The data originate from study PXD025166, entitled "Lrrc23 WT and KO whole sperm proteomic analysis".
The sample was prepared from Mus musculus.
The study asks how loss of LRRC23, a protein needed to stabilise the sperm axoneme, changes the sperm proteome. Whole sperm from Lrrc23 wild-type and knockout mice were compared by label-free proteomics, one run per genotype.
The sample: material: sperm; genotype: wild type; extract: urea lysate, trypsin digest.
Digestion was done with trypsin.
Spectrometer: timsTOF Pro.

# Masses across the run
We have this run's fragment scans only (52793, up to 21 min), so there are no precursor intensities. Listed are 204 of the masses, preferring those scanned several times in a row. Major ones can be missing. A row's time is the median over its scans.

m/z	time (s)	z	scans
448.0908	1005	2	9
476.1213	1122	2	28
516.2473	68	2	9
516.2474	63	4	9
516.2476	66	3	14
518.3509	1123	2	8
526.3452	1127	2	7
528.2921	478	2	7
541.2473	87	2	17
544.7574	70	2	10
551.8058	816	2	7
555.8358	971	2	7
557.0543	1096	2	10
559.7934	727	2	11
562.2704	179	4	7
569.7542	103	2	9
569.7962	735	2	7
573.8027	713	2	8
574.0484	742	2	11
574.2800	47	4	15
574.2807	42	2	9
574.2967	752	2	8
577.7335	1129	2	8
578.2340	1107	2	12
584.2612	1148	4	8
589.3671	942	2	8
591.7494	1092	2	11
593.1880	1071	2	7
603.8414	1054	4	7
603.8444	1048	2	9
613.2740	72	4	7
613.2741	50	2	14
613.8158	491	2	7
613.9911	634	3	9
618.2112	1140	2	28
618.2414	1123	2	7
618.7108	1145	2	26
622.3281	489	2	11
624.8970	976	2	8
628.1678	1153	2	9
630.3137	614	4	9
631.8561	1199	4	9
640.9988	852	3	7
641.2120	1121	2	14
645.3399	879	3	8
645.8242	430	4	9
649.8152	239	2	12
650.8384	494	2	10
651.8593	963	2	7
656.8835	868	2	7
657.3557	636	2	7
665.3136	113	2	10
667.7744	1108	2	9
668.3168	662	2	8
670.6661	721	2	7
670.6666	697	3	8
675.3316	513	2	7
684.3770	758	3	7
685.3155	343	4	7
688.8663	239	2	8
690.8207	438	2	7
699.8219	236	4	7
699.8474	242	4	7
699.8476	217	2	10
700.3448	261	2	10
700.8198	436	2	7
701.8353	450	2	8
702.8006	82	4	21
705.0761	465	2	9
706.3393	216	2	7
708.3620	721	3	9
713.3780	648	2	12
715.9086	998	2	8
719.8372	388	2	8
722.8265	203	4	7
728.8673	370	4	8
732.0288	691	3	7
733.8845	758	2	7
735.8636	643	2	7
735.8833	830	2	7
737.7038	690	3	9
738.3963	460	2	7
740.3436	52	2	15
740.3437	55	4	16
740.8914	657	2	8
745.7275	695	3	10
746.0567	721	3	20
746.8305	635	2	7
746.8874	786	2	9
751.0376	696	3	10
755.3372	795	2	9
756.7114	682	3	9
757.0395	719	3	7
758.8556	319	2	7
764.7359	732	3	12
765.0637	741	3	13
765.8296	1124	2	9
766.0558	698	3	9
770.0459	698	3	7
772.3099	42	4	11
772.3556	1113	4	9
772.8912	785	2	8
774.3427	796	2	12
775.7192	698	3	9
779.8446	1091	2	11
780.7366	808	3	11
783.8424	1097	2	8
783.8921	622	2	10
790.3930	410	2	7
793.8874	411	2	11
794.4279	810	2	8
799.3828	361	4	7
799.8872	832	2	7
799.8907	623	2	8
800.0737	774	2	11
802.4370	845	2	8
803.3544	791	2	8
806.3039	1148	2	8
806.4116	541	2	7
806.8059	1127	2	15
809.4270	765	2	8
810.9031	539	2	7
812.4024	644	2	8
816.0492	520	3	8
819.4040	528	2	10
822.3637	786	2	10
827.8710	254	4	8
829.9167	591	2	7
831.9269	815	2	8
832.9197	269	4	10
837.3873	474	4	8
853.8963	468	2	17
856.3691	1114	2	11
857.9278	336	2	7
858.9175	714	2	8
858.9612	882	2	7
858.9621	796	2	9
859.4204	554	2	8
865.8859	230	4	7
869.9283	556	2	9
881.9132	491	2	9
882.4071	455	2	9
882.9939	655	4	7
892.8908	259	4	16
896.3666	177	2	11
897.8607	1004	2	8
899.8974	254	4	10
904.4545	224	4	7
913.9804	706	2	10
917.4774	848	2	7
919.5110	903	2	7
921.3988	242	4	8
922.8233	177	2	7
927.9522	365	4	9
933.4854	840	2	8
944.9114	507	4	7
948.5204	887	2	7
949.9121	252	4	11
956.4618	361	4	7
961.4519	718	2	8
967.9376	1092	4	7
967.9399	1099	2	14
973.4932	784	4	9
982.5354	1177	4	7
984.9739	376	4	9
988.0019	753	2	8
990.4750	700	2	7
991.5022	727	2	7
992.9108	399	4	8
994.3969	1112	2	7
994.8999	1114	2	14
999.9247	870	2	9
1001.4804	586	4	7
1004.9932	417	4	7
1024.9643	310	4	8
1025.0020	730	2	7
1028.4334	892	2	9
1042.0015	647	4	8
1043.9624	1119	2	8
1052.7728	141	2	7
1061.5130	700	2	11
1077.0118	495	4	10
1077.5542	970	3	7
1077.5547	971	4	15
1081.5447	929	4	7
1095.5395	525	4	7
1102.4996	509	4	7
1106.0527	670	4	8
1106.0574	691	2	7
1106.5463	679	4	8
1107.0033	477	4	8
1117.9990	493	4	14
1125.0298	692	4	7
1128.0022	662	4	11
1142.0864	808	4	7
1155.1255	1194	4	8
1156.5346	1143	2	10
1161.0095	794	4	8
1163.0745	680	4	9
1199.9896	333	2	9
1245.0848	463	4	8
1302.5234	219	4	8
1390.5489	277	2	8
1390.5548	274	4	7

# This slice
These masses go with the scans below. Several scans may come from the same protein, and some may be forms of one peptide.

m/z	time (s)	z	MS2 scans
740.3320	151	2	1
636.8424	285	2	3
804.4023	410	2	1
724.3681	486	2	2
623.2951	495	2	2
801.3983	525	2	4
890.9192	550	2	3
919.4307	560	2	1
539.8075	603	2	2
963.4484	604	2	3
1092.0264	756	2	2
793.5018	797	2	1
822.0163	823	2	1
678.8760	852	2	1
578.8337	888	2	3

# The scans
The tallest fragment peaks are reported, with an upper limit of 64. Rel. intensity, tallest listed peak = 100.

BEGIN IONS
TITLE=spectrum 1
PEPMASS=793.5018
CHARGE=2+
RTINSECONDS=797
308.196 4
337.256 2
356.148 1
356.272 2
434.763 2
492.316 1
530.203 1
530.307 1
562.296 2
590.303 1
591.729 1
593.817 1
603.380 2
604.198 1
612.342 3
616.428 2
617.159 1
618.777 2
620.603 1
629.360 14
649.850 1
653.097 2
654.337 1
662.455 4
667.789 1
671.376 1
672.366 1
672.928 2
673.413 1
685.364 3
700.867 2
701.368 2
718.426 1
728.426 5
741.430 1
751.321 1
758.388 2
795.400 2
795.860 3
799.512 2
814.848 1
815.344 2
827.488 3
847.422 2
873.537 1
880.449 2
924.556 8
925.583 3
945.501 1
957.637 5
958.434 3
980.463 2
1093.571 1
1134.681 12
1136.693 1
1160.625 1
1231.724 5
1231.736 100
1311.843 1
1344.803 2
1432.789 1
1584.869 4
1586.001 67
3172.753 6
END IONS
Sequences that fit:
#1 LKLPPIPVVPVSAQK (0.99)
Marked peaks:
308.196,int. LPP
337.256,b3-H2O
492.316,int. PVVPV
603.380,int. PPIPVV
612.342,y6-NH3
629.360,y6
662.455,b6
672.928,y13++
728.426,y7
827.488,y8
924.556,y9
957.637,b9
1134.681,y11
1231.736,y12
1311.843,b13
1344.803,y13
1586.001,parent

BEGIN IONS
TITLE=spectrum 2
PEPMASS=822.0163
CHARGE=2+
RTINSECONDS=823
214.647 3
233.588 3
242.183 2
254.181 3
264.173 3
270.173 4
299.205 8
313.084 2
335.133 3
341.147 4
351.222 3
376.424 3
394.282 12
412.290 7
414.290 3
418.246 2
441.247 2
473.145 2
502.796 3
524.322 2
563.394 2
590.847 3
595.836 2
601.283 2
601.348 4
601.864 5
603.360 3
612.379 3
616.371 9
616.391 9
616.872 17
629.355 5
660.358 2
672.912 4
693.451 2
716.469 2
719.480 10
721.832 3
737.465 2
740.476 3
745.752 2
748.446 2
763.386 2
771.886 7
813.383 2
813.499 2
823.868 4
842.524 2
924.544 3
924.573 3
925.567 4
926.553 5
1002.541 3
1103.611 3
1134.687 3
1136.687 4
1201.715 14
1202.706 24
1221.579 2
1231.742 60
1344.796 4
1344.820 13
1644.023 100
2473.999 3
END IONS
Sequences that fit:
#1 (+57.02)-LKLPPIPVVPVSAQK (0.35)
#2 none of these (0.65)
Marked peaks:
299.205,b2
394.282,b3-H2O
412.290,b3
616.371,y12++
629.355,y6
672.912,y13++
719.480,b6
813.499,parent-NH3++
924.544,y9
1134.687,y11
1231.742,y12
1344.820,y13

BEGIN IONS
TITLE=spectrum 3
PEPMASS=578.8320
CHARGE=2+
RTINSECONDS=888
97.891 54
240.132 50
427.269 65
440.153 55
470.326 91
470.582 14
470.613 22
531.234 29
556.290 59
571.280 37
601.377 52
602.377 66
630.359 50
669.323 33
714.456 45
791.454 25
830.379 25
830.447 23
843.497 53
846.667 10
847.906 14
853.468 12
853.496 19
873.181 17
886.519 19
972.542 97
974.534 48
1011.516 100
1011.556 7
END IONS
Sequences that fit:
#1 ALEELMPLLK (0.99)
Marked peaks:
470.326,y4
556.290,b5
601.377,y5
669.323,b6-H2O
714.456,y6
843.497,y7
972.542,y8

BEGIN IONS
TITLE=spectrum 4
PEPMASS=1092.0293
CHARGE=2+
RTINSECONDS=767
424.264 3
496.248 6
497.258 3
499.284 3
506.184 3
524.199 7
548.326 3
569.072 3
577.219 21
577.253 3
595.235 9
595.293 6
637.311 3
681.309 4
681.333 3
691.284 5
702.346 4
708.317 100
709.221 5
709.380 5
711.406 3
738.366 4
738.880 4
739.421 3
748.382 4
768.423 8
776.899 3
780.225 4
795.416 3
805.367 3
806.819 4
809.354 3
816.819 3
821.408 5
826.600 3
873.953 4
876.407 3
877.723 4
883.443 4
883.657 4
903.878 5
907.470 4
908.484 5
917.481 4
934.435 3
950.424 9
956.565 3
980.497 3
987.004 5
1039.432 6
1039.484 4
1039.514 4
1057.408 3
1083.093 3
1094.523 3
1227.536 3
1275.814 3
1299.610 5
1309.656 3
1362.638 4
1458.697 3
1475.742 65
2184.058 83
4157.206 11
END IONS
Sequences that fit:
#1 (+57.02)-YESSALPAGQLTSLPDYASR (0.70)
#2 none of these (0.30)
Marked peaks:
496.248,y4
506.184,b4-H2O
524.199,b4
577.219,b5-H2O
595.235,b5
681.333,y13-NH3++
708.317,b6
738.366,y14++
805.367,b7
821.408,y7
873.953,y17++
876.407,b8
917.481,y18++
1362.638,b13
1458.697,b14-NH3
1475.742,b14

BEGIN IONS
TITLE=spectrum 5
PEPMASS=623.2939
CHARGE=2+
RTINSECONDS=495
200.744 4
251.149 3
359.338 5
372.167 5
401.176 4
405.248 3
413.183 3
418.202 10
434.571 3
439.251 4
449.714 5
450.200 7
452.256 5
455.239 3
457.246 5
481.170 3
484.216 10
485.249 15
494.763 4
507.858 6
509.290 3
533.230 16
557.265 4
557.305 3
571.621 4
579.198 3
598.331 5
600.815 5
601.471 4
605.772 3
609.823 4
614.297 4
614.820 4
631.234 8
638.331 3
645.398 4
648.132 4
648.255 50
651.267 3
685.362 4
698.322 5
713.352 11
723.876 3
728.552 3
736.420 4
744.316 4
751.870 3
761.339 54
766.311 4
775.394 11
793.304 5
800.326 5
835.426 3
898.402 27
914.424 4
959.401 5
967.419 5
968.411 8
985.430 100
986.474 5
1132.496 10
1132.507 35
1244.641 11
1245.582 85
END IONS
Sequences that fit:
#1 LFSHLDDNER (0.99)
Marked peaks:
251.149,int. HL
372.167,y6-H2O++
401.176,y3-NH3
418.202,y3
484.216,y8-H2O++
485.249,b4
533.230,y4
598.331,b5
614.297,parent-H2O++
631.234,y5-NH3
648.255,y5
685.362,a6
713.352,b6
744.316,y6-NH3
761.339,y6
898.402,y7
967.419,y8-H2O
968.411,y8-NH3
985.430,y8
1132.507,y9
1245.582,parent

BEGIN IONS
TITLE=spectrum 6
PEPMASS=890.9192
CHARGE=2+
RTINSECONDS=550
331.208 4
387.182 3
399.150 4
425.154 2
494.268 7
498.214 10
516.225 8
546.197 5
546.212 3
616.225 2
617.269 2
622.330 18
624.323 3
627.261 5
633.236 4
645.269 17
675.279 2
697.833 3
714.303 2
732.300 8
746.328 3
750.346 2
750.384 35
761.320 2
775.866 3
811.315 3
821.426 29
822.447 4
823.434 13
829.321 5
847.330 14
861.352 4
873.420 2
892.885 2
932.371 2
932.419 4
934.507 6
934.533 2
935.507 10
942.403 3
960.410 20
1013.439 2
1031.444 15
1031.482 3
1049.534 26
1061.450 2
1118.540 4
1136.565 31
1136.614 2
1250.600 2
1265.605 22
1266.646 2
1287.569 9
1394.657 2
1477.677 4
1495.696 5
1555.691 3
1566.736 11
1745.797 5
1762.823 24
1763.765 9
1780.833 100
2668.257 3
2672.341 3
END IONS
Sequences that fit:
#1 VDATEESDLAQQYGVR (0.99)
Marked peaks:
331.208,y3
387.182,b4
494.268,y4
498.214,b5-H2O
516.225,b5
622.330,y5
627.261,b6-H2O
645.269,b6
697.833,y12++
732.300,b7
750.384,y6
821.426,y7
829.321,b8-H2O
847.330,b8
932.419,a9
934.507,y8
942.403,b9-H2O
960.410,b9
1013.439,b10-H2O
1031.444,b10
1049.534,y9
1118.540,y10-H2O
1136.565,y10
1265.605,y11
1287.569,b12
1394.657,y12
1477.677,y13-H2O
1495.696,y13
1566.736,y14
1780.833,parent

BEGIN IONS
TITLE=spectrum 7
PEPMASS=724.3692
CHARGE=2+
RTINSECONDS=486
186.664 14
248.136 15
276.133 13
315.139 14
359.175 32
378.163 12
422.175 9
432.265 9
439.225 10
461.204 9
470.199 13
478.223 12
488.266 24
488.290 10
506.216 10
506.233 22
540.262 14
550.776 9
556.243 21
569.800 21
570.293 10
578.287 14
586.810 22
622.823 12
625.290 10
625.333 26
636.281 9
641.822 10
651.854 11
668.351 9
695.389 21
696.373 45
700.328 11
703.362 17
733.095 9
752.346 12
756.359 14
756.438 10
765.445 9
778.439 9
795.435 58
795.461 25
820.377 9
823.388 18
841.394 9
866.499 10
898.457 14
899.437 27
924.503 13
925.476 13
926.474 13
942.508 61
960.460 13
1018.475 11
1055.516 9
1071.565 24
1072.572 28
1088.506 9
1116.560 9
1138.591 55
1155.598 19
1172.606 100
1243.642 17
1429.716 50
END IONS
Sequences that fit:
#1 (+57.02)-FATEFVAHGGVQK (0.75)
#2 none of these (0.25)
Marked peaks:
248.136,a2
276.133,b2
359.175,b3-H2O
378.163,int. TEF
488.290,y5
506.233,b4
578.287,b11-H2O++
586.810,y11++
625.333,y6
696.373,y7
795.435,y8
823.388,b7
925.476,y9-NH3
926.474,y9-NH3 M+1
942.508,y9
960.460,b8
1071.565,y10
1072.572,y10 M+1
1155.598,y11-NH3
1172.606,y11
1243.642,y12

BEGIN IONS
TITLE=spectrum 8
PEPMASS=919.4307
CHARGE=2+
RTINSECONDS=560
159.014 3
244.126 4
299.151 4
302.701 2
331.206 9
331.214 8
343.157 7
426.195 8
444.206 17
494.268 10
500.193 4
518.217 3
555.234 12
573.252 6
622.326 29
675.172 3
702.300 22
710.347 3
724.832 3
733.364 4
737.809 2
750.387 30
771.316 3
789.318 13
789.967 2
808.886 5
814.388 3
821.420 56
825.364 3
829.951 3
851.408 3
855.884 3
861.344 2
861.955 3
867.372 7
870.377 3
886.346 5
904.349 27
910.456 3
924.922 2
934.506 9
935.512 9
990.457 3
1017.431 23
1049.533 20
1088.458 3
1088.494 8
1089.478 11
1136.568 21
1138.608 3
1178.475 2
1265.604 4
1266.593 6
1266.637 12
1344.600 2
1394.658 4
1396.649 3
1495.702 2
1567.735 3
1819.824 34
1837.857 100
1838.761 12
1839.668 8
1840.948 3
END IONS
Compared with scan 6, the neutral mass is about 57.02 Da heavier. Shared peaks include scan 6's y6, y7, y8, y9, y10, y11, y12 and y13. Shifted by that mass: scan 6's b4 to 444.206, b5 to 573.252, b6 to 702.300, b7 to 789.318, b8 to 904.349.
Sequences that fit:
#1 (+57.02)-VDATEESDLAQQYGVR (0.70)
#2 none of these (0.30)
Marked peaks:
244.126,a2
331.206,y3
343.157,b3
426.195,b4-H2O
444.206,b4
494.268,y4
555.234,b5-H2O
573.252,b5
622.326,y5
702.300,b6
733.364,y6-NH3
750.387,y6
771.316,b7-H2O
789.318,b7
821.420,y7
886.346,b8-H2O
904.349,b8
934.506,y8
935.512,y8 M+1
1017.431,b9
1049.533,y9
1088.458,b10
1136.568,y10
1265.604,y11
1344.600,b12
1394.658,y12
1495.702,y13
1837.857,parent

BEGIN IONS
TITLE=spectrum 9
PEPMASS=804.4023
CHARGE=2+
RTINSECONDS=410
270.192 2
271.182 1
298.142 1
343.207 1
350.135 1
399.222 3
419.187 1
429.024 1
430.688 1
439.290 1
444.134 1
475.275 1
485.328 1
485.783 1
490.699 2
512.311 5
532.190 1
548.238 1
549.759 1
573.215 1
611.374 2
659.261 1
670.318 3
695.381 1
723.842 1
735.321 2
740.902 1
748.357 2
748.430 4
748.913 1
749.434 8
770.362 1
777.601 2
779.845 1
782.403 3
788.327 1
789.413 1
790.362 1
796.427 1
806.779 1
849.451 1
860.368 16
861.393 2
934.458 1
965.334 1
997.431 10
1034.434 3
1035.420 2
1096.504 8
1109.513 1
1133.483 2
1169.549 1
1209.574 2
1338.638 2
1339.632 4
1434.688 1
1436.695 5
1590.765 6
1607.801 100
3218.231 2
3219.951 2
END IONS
Sequences that fit:
#1 (+57.02)-LVEIVHPSQEEDR (0.70)
#2 none of these (0.30)
Marked peaks:
399.222,b3
419.187,y3
430.688,y7++
490.699,y8-NH3++
512.311,b4
548.238,y4
611.374,b5
659.261,y5-NH3
748.430,b6
860.368,y7
997.431,y8
1096.504,y9
1209.574,y10
1338.638,y11
1607.801,parent

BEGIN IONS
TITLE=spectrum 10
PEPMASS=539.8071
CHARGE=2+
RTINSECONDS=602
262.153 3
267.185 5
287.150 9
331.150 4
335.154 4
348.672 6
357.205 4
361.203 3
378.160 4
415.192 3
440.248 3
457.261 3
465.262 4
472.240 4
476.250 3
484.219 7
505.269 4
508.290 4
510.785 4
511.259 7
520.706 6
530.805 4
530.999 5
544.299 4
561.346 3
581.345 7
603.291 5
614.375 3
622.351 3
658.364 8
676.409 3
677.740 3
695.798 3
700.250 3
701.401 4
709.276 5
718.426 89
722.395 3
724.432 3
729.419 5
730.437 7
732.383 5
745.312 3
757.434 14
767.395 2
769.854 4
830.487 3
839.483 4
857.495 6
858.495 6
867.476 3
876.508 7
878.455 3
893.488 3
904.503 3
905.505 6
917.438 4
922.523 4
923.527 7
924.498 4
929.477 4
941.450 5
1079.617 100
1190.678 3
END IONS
Sequences that fit:
#1 (+57.02)-FRPISVFR (0.60)
#2 none of these (0.40)
Marked peaks:
361.203,b2
440.248,b3-H2O
508.290,y4
530.805,parent-H2O++
658.364,b5
701.401,y6-NH3
718.426,y6
757.434,b6
857.495,y7-NH3
858.495,y7-NH3 M+1
876.508,a7
904.503,b7

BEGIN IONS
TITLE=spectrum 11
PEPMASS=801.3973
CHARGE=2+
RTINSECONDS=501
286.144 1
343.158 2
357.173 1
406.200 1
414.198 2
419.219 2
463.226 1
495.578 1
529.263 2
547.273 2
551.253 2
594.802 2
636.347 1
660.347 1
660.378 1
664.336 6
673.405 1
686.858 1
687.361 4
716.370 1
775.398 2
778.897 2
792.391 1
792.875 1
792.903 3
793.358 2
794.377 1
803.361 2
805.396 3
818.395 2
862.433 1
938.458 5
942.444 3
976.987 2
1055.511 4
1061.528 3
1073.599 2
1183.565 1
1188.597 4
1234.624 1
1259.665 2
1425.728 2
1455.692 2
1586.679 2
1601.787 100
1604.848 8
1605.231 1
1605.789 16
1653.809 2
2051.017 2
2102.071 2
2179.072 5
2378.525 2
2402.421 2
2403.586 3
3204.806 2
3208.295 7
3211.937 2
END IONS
Sequences that fit:
#1 (+57.02)-GDIAHIYDIQTGNK (0.55)
#2 GD(+57.02)IAHIYDIQTGNK (0.15)
#3 none of these (0.30)
Localization is not certain.
Marked peaks (first sequence):
343.158,b3
414.198,b4
419.219,y4
529.263,y5-H2O
547.273,y5
551.253,b5
594.802,y10++
636.347,a6
660.378,y6
664.336,b6
686.858,y12++
775.398,y7
792.391,parent-H2O++
792.875,parent-NH3++
938.458,y8
942.444,b8
1055.511,b9
1183.565,b10
1188.597,y10
1455.692,b13
1601.787,parent

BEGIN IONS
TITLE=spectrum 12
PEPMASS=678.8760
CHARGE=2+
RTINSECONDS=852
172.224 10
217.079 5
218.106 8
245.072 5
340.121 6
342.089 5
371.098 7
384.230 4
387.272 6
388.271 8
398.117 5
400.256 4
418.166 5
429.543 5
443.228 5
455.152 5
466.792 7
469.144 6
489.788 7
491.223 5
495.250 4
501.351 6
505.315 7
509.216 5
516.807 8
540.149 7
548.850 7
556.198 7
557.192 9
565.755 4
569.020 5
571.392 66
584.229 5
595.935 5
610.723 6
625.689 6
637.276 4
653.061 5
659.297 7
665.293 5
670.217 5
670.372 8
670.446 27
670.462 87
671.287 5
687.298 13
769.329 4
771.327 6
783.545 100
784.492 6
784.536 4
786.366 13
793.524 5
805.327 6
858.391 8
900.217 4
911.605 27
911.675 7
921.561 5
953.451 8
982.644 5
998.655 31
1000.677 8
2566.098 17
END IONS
Sequences that fit:
#1 DENSQLVAIVLR (0.99)
Marked peaks:
217.079,a2
342.089,b3-NH3
387.272,y3
443.228,int. NSQL
556.198,b5-H2O
571.392,y5
659.297,a6
670.372,parent-NH3++
670.462,y6
687.298,b6
783.545,y7
786.366,b7
911.605,y8
953.451,b9-NH3

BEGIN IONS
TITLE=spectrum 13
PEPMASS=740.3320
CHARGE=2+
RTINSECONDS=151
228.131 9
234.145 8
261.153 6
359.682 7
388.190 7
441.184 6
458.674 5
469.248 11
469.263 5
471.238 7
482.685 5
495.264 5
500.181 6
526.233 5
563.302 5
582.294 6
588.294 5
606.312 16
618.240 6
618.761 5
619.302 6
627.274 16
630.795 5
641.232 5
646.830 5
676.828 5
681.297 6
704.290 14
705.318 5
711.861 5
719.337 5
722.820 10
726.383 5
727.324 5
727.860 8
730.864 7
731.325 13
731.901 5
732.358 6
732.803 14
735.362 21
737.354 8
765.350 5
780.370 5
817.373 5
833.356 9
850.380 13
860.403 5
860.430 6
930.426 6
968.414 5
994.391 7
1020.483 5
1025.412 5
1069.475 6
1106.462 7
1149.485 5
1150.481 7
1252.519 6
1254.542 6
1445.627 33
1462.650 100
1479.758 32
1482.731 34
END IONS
Sequences that fit:
#1 QVEC(+57.02)IDEHHANK (0.99)
Marked peaks:
228.131,b2
261.153,y2
469.248,y4
500.181,b4-NH3
606.312,y5
731.325,parent-H2O++
735.362,y6
833.356,y7-NH3
850.380,y7
994.391,b8-NH3
1106.462,y9-NH3
1252.519,y10

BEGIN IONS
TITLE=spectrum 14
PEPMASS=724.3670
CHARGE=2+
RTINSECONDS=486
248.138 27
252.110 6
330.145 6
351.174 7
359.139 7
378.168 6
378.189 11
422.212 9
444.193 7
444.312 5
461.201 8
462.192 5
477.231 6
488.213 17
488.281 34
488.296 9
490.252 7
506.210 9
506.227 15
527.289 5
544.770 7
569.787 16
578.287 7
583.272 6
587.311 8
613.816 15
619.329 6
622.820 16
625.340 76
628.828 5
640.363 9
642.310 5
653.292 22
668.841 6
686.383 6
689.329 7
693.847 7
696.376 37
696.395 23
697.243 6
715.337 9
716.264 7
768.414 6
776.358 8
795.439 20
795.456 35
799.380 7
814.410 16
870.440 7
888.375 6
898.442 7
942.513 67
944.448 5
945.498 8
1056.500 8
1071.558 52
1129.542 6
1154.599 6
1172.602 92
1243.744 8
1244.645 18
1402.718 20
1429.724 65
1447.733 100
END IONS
Sequences that fit:
#1 (+57.02)-FATEFVAHGGVQK (0.70)
#2 none of these (0.30)
Marked peaks:
248.138,a2
252.110,int. HGG
351.174,int. HGGV
378.168,int. TEF
477.231,int. TEFV
488.213,b4-H2O
488.281,y5
506.227,b4
613.816,y12-NH3++
625.340,y6
642.310,b12-H2O++
653.292,b5
696.376,y7
795.439,y8
942.513,y9
1071.558,y10
1154.599,y11-H2O
1172.602,y11
1447.733,parent

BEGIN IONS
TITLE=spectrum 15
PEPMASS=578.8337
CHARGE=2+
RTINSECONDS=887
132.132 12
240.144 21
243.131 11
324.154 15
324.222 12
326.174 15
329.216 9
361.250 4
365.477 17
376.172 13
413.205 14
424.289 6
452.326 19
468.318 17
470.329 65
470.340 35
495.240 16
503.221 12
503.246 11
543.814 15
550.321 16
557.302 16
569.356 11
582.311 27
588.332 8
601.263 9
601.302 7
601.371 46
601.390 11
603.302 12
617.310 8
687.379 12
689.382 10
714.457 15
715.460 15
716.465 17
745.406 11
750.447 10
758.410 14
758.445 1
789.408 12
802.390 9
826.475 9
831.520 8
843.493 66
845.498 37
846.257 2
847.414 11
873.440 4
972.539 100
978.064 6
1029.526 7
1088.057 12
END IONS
The same precursor as scan 3 and at about the same time. Shared peaks include that scan's y4, y5, y6, y7 and y8.
Sequences that fit:
#1 ALEELMPLLK (0.99)
Marked peaks:
470.329,y4
601.371,y5
714.457,y6
826.475,y7-NH3
843.493,y7
972.539,y8

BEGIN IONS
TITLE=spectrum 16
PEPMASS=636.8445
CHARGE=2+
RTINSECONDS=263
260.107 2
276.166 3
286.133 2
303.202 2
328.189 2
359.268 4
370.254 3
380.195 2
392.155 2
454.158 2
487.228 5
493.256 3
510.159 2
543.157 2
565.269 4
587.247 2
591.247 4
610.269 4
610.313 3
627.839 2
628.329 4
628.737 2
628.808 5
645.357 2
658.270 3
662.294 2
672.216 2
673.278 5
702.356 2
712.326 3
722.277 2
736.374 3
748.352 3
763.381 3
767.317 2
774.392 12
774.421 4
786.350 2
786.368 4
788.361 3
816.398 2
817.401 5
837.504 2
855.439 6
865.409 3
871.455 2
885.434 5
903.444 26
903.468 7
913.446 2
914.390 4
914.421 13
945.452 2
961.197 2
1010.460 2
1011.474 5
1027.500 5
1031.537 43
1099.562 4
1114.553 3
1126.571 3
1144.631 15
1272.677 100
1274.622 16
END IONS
Sequences that fit:
#1 (+57.02)-ALKEEGNDLVK (0.80)
#2 none of these (0.20)
Marked peaks:
328.189,int. DLV
359.268,y3
610.313,b5-H2O
627.839,parent-H2O++
628.329,b5
645.357,y6
774.392,y7
885.434,y8-H2O
903.444,y8
914.421,b8
1027.500,b9
1031.537,y9
1126.571,b10
1144.631,y10
1272.677,parent

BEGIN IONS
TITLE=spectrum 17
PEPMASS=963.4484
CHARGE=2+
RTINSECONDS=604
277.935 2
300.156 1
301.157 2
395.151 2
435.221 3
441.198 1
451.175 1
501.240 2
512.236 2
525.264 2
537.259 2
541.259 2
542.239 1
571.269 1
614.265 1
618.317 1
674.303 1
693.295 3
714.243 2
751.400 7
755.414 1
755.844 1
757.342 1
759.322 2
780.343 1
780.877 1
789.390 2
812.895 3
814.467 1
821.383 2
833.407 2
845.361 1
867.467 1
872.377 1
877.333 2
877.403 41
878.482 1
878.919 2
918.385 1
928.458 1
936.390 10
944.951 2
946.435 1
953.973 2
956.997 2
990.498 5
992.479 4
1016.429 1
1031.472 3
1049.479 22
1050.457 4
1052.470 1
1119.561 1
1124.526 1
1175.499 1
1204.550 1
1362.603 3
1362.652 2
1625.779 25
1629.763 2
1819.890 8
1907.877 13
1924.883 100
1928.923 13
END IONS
Sequences that fit:
#1 YADLTEDQLPSC(+57.02)E(+57.02)SLK (0.35)
#2 none of these (0.65)
Marked peaks:
300.156,int. ADL
693.295,b6
780.343,y6
877.403,y7
918.385,b8-H2O
936.390,b8
990.498,y8
1031.472,b9-H2O
1049.479,b9
1362.603,y11

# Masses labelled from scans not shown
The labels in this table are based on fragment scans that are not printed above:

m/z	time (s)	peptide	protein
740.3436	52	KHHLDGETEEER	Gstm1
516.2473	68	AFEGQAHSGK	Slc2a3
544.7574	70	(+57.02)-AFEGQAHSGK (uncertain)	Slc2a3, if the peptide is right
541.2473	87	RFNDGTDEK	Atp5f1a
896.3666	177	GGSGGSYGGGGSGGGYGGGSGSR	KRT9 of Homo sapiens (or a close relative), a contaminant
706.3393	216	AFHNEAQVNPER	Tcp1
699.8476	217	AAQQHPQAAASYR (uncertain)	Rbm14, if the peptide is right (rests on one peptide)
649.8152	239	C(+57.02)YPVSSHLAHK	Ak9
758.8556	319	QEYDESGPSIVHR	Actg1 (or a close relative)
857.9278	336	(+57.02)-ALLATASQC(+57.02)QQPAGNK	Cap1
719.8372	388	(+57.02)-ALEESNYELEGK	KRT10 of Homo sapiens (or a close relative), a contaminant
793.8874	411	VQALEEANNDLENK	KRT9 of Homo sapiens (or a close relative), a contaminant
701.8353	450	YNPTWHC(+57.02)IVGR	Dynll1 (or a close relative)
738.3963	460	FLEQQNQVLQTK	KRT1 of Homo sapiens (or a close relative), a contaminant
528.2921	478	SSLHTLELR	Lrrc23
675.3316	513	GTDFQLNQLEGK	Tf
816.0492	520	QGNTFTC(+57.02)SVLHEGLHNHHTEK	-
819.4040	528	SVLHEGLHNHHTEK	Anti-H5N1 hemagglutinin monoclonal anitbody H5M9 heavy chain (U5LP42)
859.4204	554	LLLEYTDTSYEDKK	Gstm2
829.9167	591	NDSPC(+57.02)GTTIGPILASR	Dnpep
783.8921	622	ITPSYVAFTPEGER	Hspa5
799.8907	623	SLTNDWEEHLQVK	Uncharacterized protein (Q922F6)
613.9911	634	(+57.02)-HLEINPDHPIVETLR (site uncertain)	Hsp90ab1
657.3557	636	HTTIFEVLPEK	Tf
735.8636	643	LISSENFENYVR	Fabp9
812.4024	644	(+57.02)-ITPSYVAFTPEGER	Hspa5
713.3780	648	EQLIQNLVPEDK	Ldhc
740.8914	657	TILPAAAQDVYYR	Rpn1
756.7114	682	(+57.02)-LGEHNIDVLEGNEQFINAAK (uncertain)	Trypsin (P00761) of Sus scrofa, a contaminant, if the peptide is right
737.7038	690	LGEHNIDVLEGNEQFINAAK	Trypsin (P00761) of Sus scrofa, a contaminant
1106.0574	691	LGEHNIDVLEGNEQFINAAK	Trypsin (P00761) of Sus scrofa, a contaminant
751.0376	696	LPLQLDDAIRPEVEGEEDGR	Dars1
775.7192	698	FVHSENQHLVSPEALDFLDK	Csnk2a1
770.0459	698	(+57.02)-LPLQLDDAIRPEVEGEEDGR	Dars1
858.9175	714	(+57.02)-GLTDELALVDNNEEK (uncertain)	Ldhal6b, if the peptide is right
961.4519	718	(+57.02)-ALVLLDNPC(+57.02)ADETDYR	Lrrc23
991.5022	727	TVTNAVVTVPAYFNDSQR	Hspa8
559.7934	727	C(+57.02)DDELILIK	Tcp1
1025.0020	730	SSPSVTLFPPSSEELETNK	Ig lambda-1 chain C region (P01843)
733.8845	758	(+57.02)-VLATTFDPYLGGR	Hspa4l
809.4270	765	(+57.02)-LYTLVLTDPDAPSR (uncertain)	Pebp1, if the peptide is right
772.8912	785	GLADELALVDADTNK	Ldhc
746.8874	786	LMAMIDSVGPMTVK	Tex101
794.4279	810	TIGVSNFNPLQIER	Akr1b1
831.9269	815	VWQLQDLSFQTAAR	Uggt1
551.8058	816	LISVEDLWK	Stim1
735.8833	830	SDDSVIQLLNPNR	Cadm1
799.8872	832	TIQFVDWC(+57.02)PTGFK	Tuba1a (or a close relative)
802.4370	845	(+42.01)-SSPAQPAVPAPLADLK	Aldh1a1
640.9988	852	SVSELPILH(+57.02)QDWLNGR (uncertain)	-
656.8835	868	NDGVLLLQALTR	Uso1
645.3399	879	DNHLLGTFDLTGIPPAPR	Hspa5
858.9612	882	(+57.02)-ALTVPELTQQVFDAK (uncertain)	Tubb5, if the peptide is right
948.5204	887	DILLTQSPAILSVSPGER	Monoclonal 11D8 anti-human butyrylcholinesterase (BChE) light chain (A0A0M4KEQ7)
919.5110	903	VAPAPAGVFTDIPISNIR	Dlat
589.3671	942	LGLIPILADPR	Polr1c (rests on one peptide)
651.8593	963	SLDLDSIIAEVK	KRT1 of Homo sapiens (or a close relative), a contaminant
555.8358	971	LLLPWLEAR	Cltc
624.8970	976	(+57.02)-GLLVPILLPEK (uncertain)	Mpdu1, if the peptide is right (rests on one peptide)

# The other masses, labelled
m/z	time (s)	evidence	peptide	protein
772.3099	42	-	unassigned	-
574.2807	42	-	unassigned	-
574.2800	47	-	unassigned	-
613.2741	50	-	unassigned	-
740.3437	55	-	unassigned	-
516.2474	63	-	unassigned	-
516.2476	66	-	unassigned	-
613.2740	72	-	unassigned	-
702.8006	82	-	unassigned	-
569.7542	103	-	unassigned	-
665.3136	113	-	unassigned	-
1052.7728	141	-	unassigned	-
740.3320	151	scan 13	QVEC(+57.02)IDEHHANK	Stkld1
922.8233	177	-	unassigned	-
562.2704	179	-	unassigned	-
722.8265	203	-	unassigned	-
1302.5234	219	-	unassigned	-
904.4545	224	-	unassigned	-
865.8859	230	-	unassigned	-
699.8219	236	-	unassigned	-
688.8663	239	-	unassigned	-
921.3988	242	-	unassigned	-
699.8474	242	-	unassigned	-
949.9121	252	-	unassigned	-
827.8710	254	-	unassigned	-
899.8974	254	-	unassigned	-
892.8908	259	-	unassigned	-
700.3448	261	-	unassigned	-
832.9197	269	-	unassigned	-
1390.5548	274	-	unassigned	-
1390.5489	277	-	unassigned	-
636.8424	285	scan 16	(+57.02)-ALKEEGNDLVK (uncertain)	Tomm34, if the peptide is right
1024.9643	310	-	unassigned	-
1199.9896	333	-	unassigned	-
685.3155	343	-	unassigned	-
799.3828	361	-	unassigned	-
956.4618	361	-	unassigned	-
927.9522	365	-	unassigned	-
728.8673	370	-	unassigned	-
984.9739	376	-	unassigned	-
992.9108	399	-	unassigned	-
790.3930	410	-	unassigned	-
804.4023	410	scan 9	(+57.02)-LVEIVHPSQEEDR (uncertain)	Ppp6r3, if the peptide is right
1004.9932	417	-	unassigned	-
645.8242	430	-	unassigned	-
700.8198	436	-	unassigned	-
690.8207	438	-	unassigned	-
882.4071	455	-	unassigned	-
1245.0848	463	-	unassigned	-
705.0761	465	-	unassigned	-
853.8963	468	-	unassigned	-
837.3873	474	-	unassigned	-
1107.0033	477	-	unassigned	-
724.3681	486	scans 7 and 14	(+57.02)-FATEFVAHGGVQK (uncertain)	Dcaf1, if the peptide is right
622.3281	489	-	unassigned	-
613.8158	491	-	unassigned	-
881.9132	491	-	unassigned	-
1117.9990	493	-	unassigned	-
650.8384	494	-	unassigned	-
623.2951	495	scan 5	LFSHLDDNER	Prkar1a (or a close relative)
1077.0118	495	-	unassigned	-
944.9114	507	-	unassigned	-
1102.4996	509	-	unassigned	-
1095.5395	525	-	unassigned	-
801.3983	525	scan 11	(+57.02)-GDIAHIYDIQTGNK (uncertain)	Dcaf1, if the peptide is right
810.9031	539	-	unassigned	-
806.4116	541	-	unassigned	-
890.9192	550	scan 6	VDATEESDLAQQYGVR	P4hb
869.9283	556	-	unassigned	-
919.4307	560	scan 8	(+57.02)-VDATEESDLAQQYGVR (uncertain)	P4hb, if the peptide is right
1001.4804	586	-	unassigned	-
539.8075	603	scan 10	(+57.02)-FRPISVFR (uncertain)	Dcaf1, if the peptide is right
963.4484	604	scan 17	YADLTEDQLPSC(+57.02)E(+57.02)SLK (only a guess)	Pgam1, if the peptide is right
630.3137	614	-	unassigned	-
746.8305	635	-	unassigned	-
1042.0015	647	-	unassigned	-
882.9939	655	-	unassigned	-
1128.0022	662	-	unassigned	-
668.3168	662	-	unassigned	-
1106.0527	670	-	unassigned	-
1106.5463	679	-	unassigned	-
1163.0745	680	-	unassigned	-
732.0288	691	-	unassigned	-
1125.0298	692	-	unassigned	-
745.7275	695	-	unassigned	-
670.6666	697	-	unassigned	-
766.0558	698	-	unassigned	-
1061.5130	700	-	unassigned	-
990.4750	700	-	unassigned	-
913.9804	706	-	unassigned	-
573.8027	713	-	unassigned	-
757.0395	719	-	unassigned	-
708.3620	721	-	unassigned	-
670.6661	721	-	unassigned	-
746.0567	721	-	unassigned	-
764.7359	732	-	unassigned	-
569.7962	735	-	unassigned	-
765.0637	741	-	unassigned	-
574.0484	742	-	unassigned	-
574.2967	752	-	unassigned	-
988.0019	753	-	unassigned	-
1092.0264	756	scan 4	(+57.02)-YESSALPAGQLTSLPDYASR (uncertain)	Trap1, if the peptide is right
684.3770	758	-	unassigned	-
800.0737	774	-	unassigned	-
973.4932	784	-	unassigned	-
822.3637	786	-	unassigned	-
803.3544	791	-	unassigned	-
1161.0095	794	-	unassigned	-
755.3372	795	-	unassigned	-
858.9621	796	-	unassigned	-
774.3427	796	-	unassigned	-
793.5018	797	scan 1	LKLPPIPVVPVSAQK	Tomm34
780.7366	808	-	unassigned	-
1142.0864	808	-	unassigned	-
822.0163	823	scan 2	(+57.02)-LKLPPIPVVPVSAQK (only a guess)	Tomm34, if the peptide is right
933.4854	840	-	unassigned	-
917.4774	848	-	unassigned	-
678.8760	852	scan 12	DENSQLVAIVLR	Dcaf1
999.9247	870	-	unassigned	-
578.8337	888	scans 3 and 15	ALEELMPLLK	Stkld1
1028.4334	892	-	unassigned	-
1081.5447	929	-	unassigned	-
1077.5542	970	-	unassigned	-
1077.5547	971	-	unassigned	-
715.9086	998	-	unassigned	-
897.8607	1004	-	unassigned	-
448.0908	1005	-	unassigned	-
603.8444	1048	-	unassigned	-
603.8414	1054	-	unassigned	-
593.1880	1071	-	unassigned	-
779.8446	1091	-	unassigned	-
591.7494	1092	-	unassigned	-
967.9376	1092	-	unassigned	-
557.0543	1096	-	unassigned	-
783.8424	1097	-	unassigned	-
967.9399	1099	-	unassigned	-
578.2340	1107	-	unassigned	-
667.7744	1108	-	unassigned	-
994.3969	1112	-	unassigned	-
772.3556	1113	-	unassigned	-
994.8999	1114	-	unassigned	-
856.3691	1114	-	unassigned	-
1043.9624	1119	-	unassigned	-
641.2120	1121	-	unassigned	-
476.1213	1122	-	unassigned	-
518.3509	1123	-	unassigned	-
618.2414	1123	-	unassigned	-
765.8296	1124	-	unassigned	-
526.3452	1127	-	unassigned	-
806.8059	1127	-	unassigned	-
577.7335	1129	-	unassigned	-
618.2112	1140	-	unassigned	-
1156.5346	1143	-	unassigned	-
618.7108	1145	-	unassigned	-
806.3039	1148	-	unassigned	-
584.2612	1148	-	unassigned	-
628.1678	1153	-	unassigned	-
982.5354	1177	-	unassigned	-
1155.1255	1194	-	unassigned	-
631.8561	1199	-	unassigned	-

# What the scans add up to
- Scans 3, 13 and 15: 2 peptides of Serine/threonine kinase-like domain-containing protein STKLD1 (Stkld1, Q80YS9). These scans cover residues 26-47 of its 662 residues.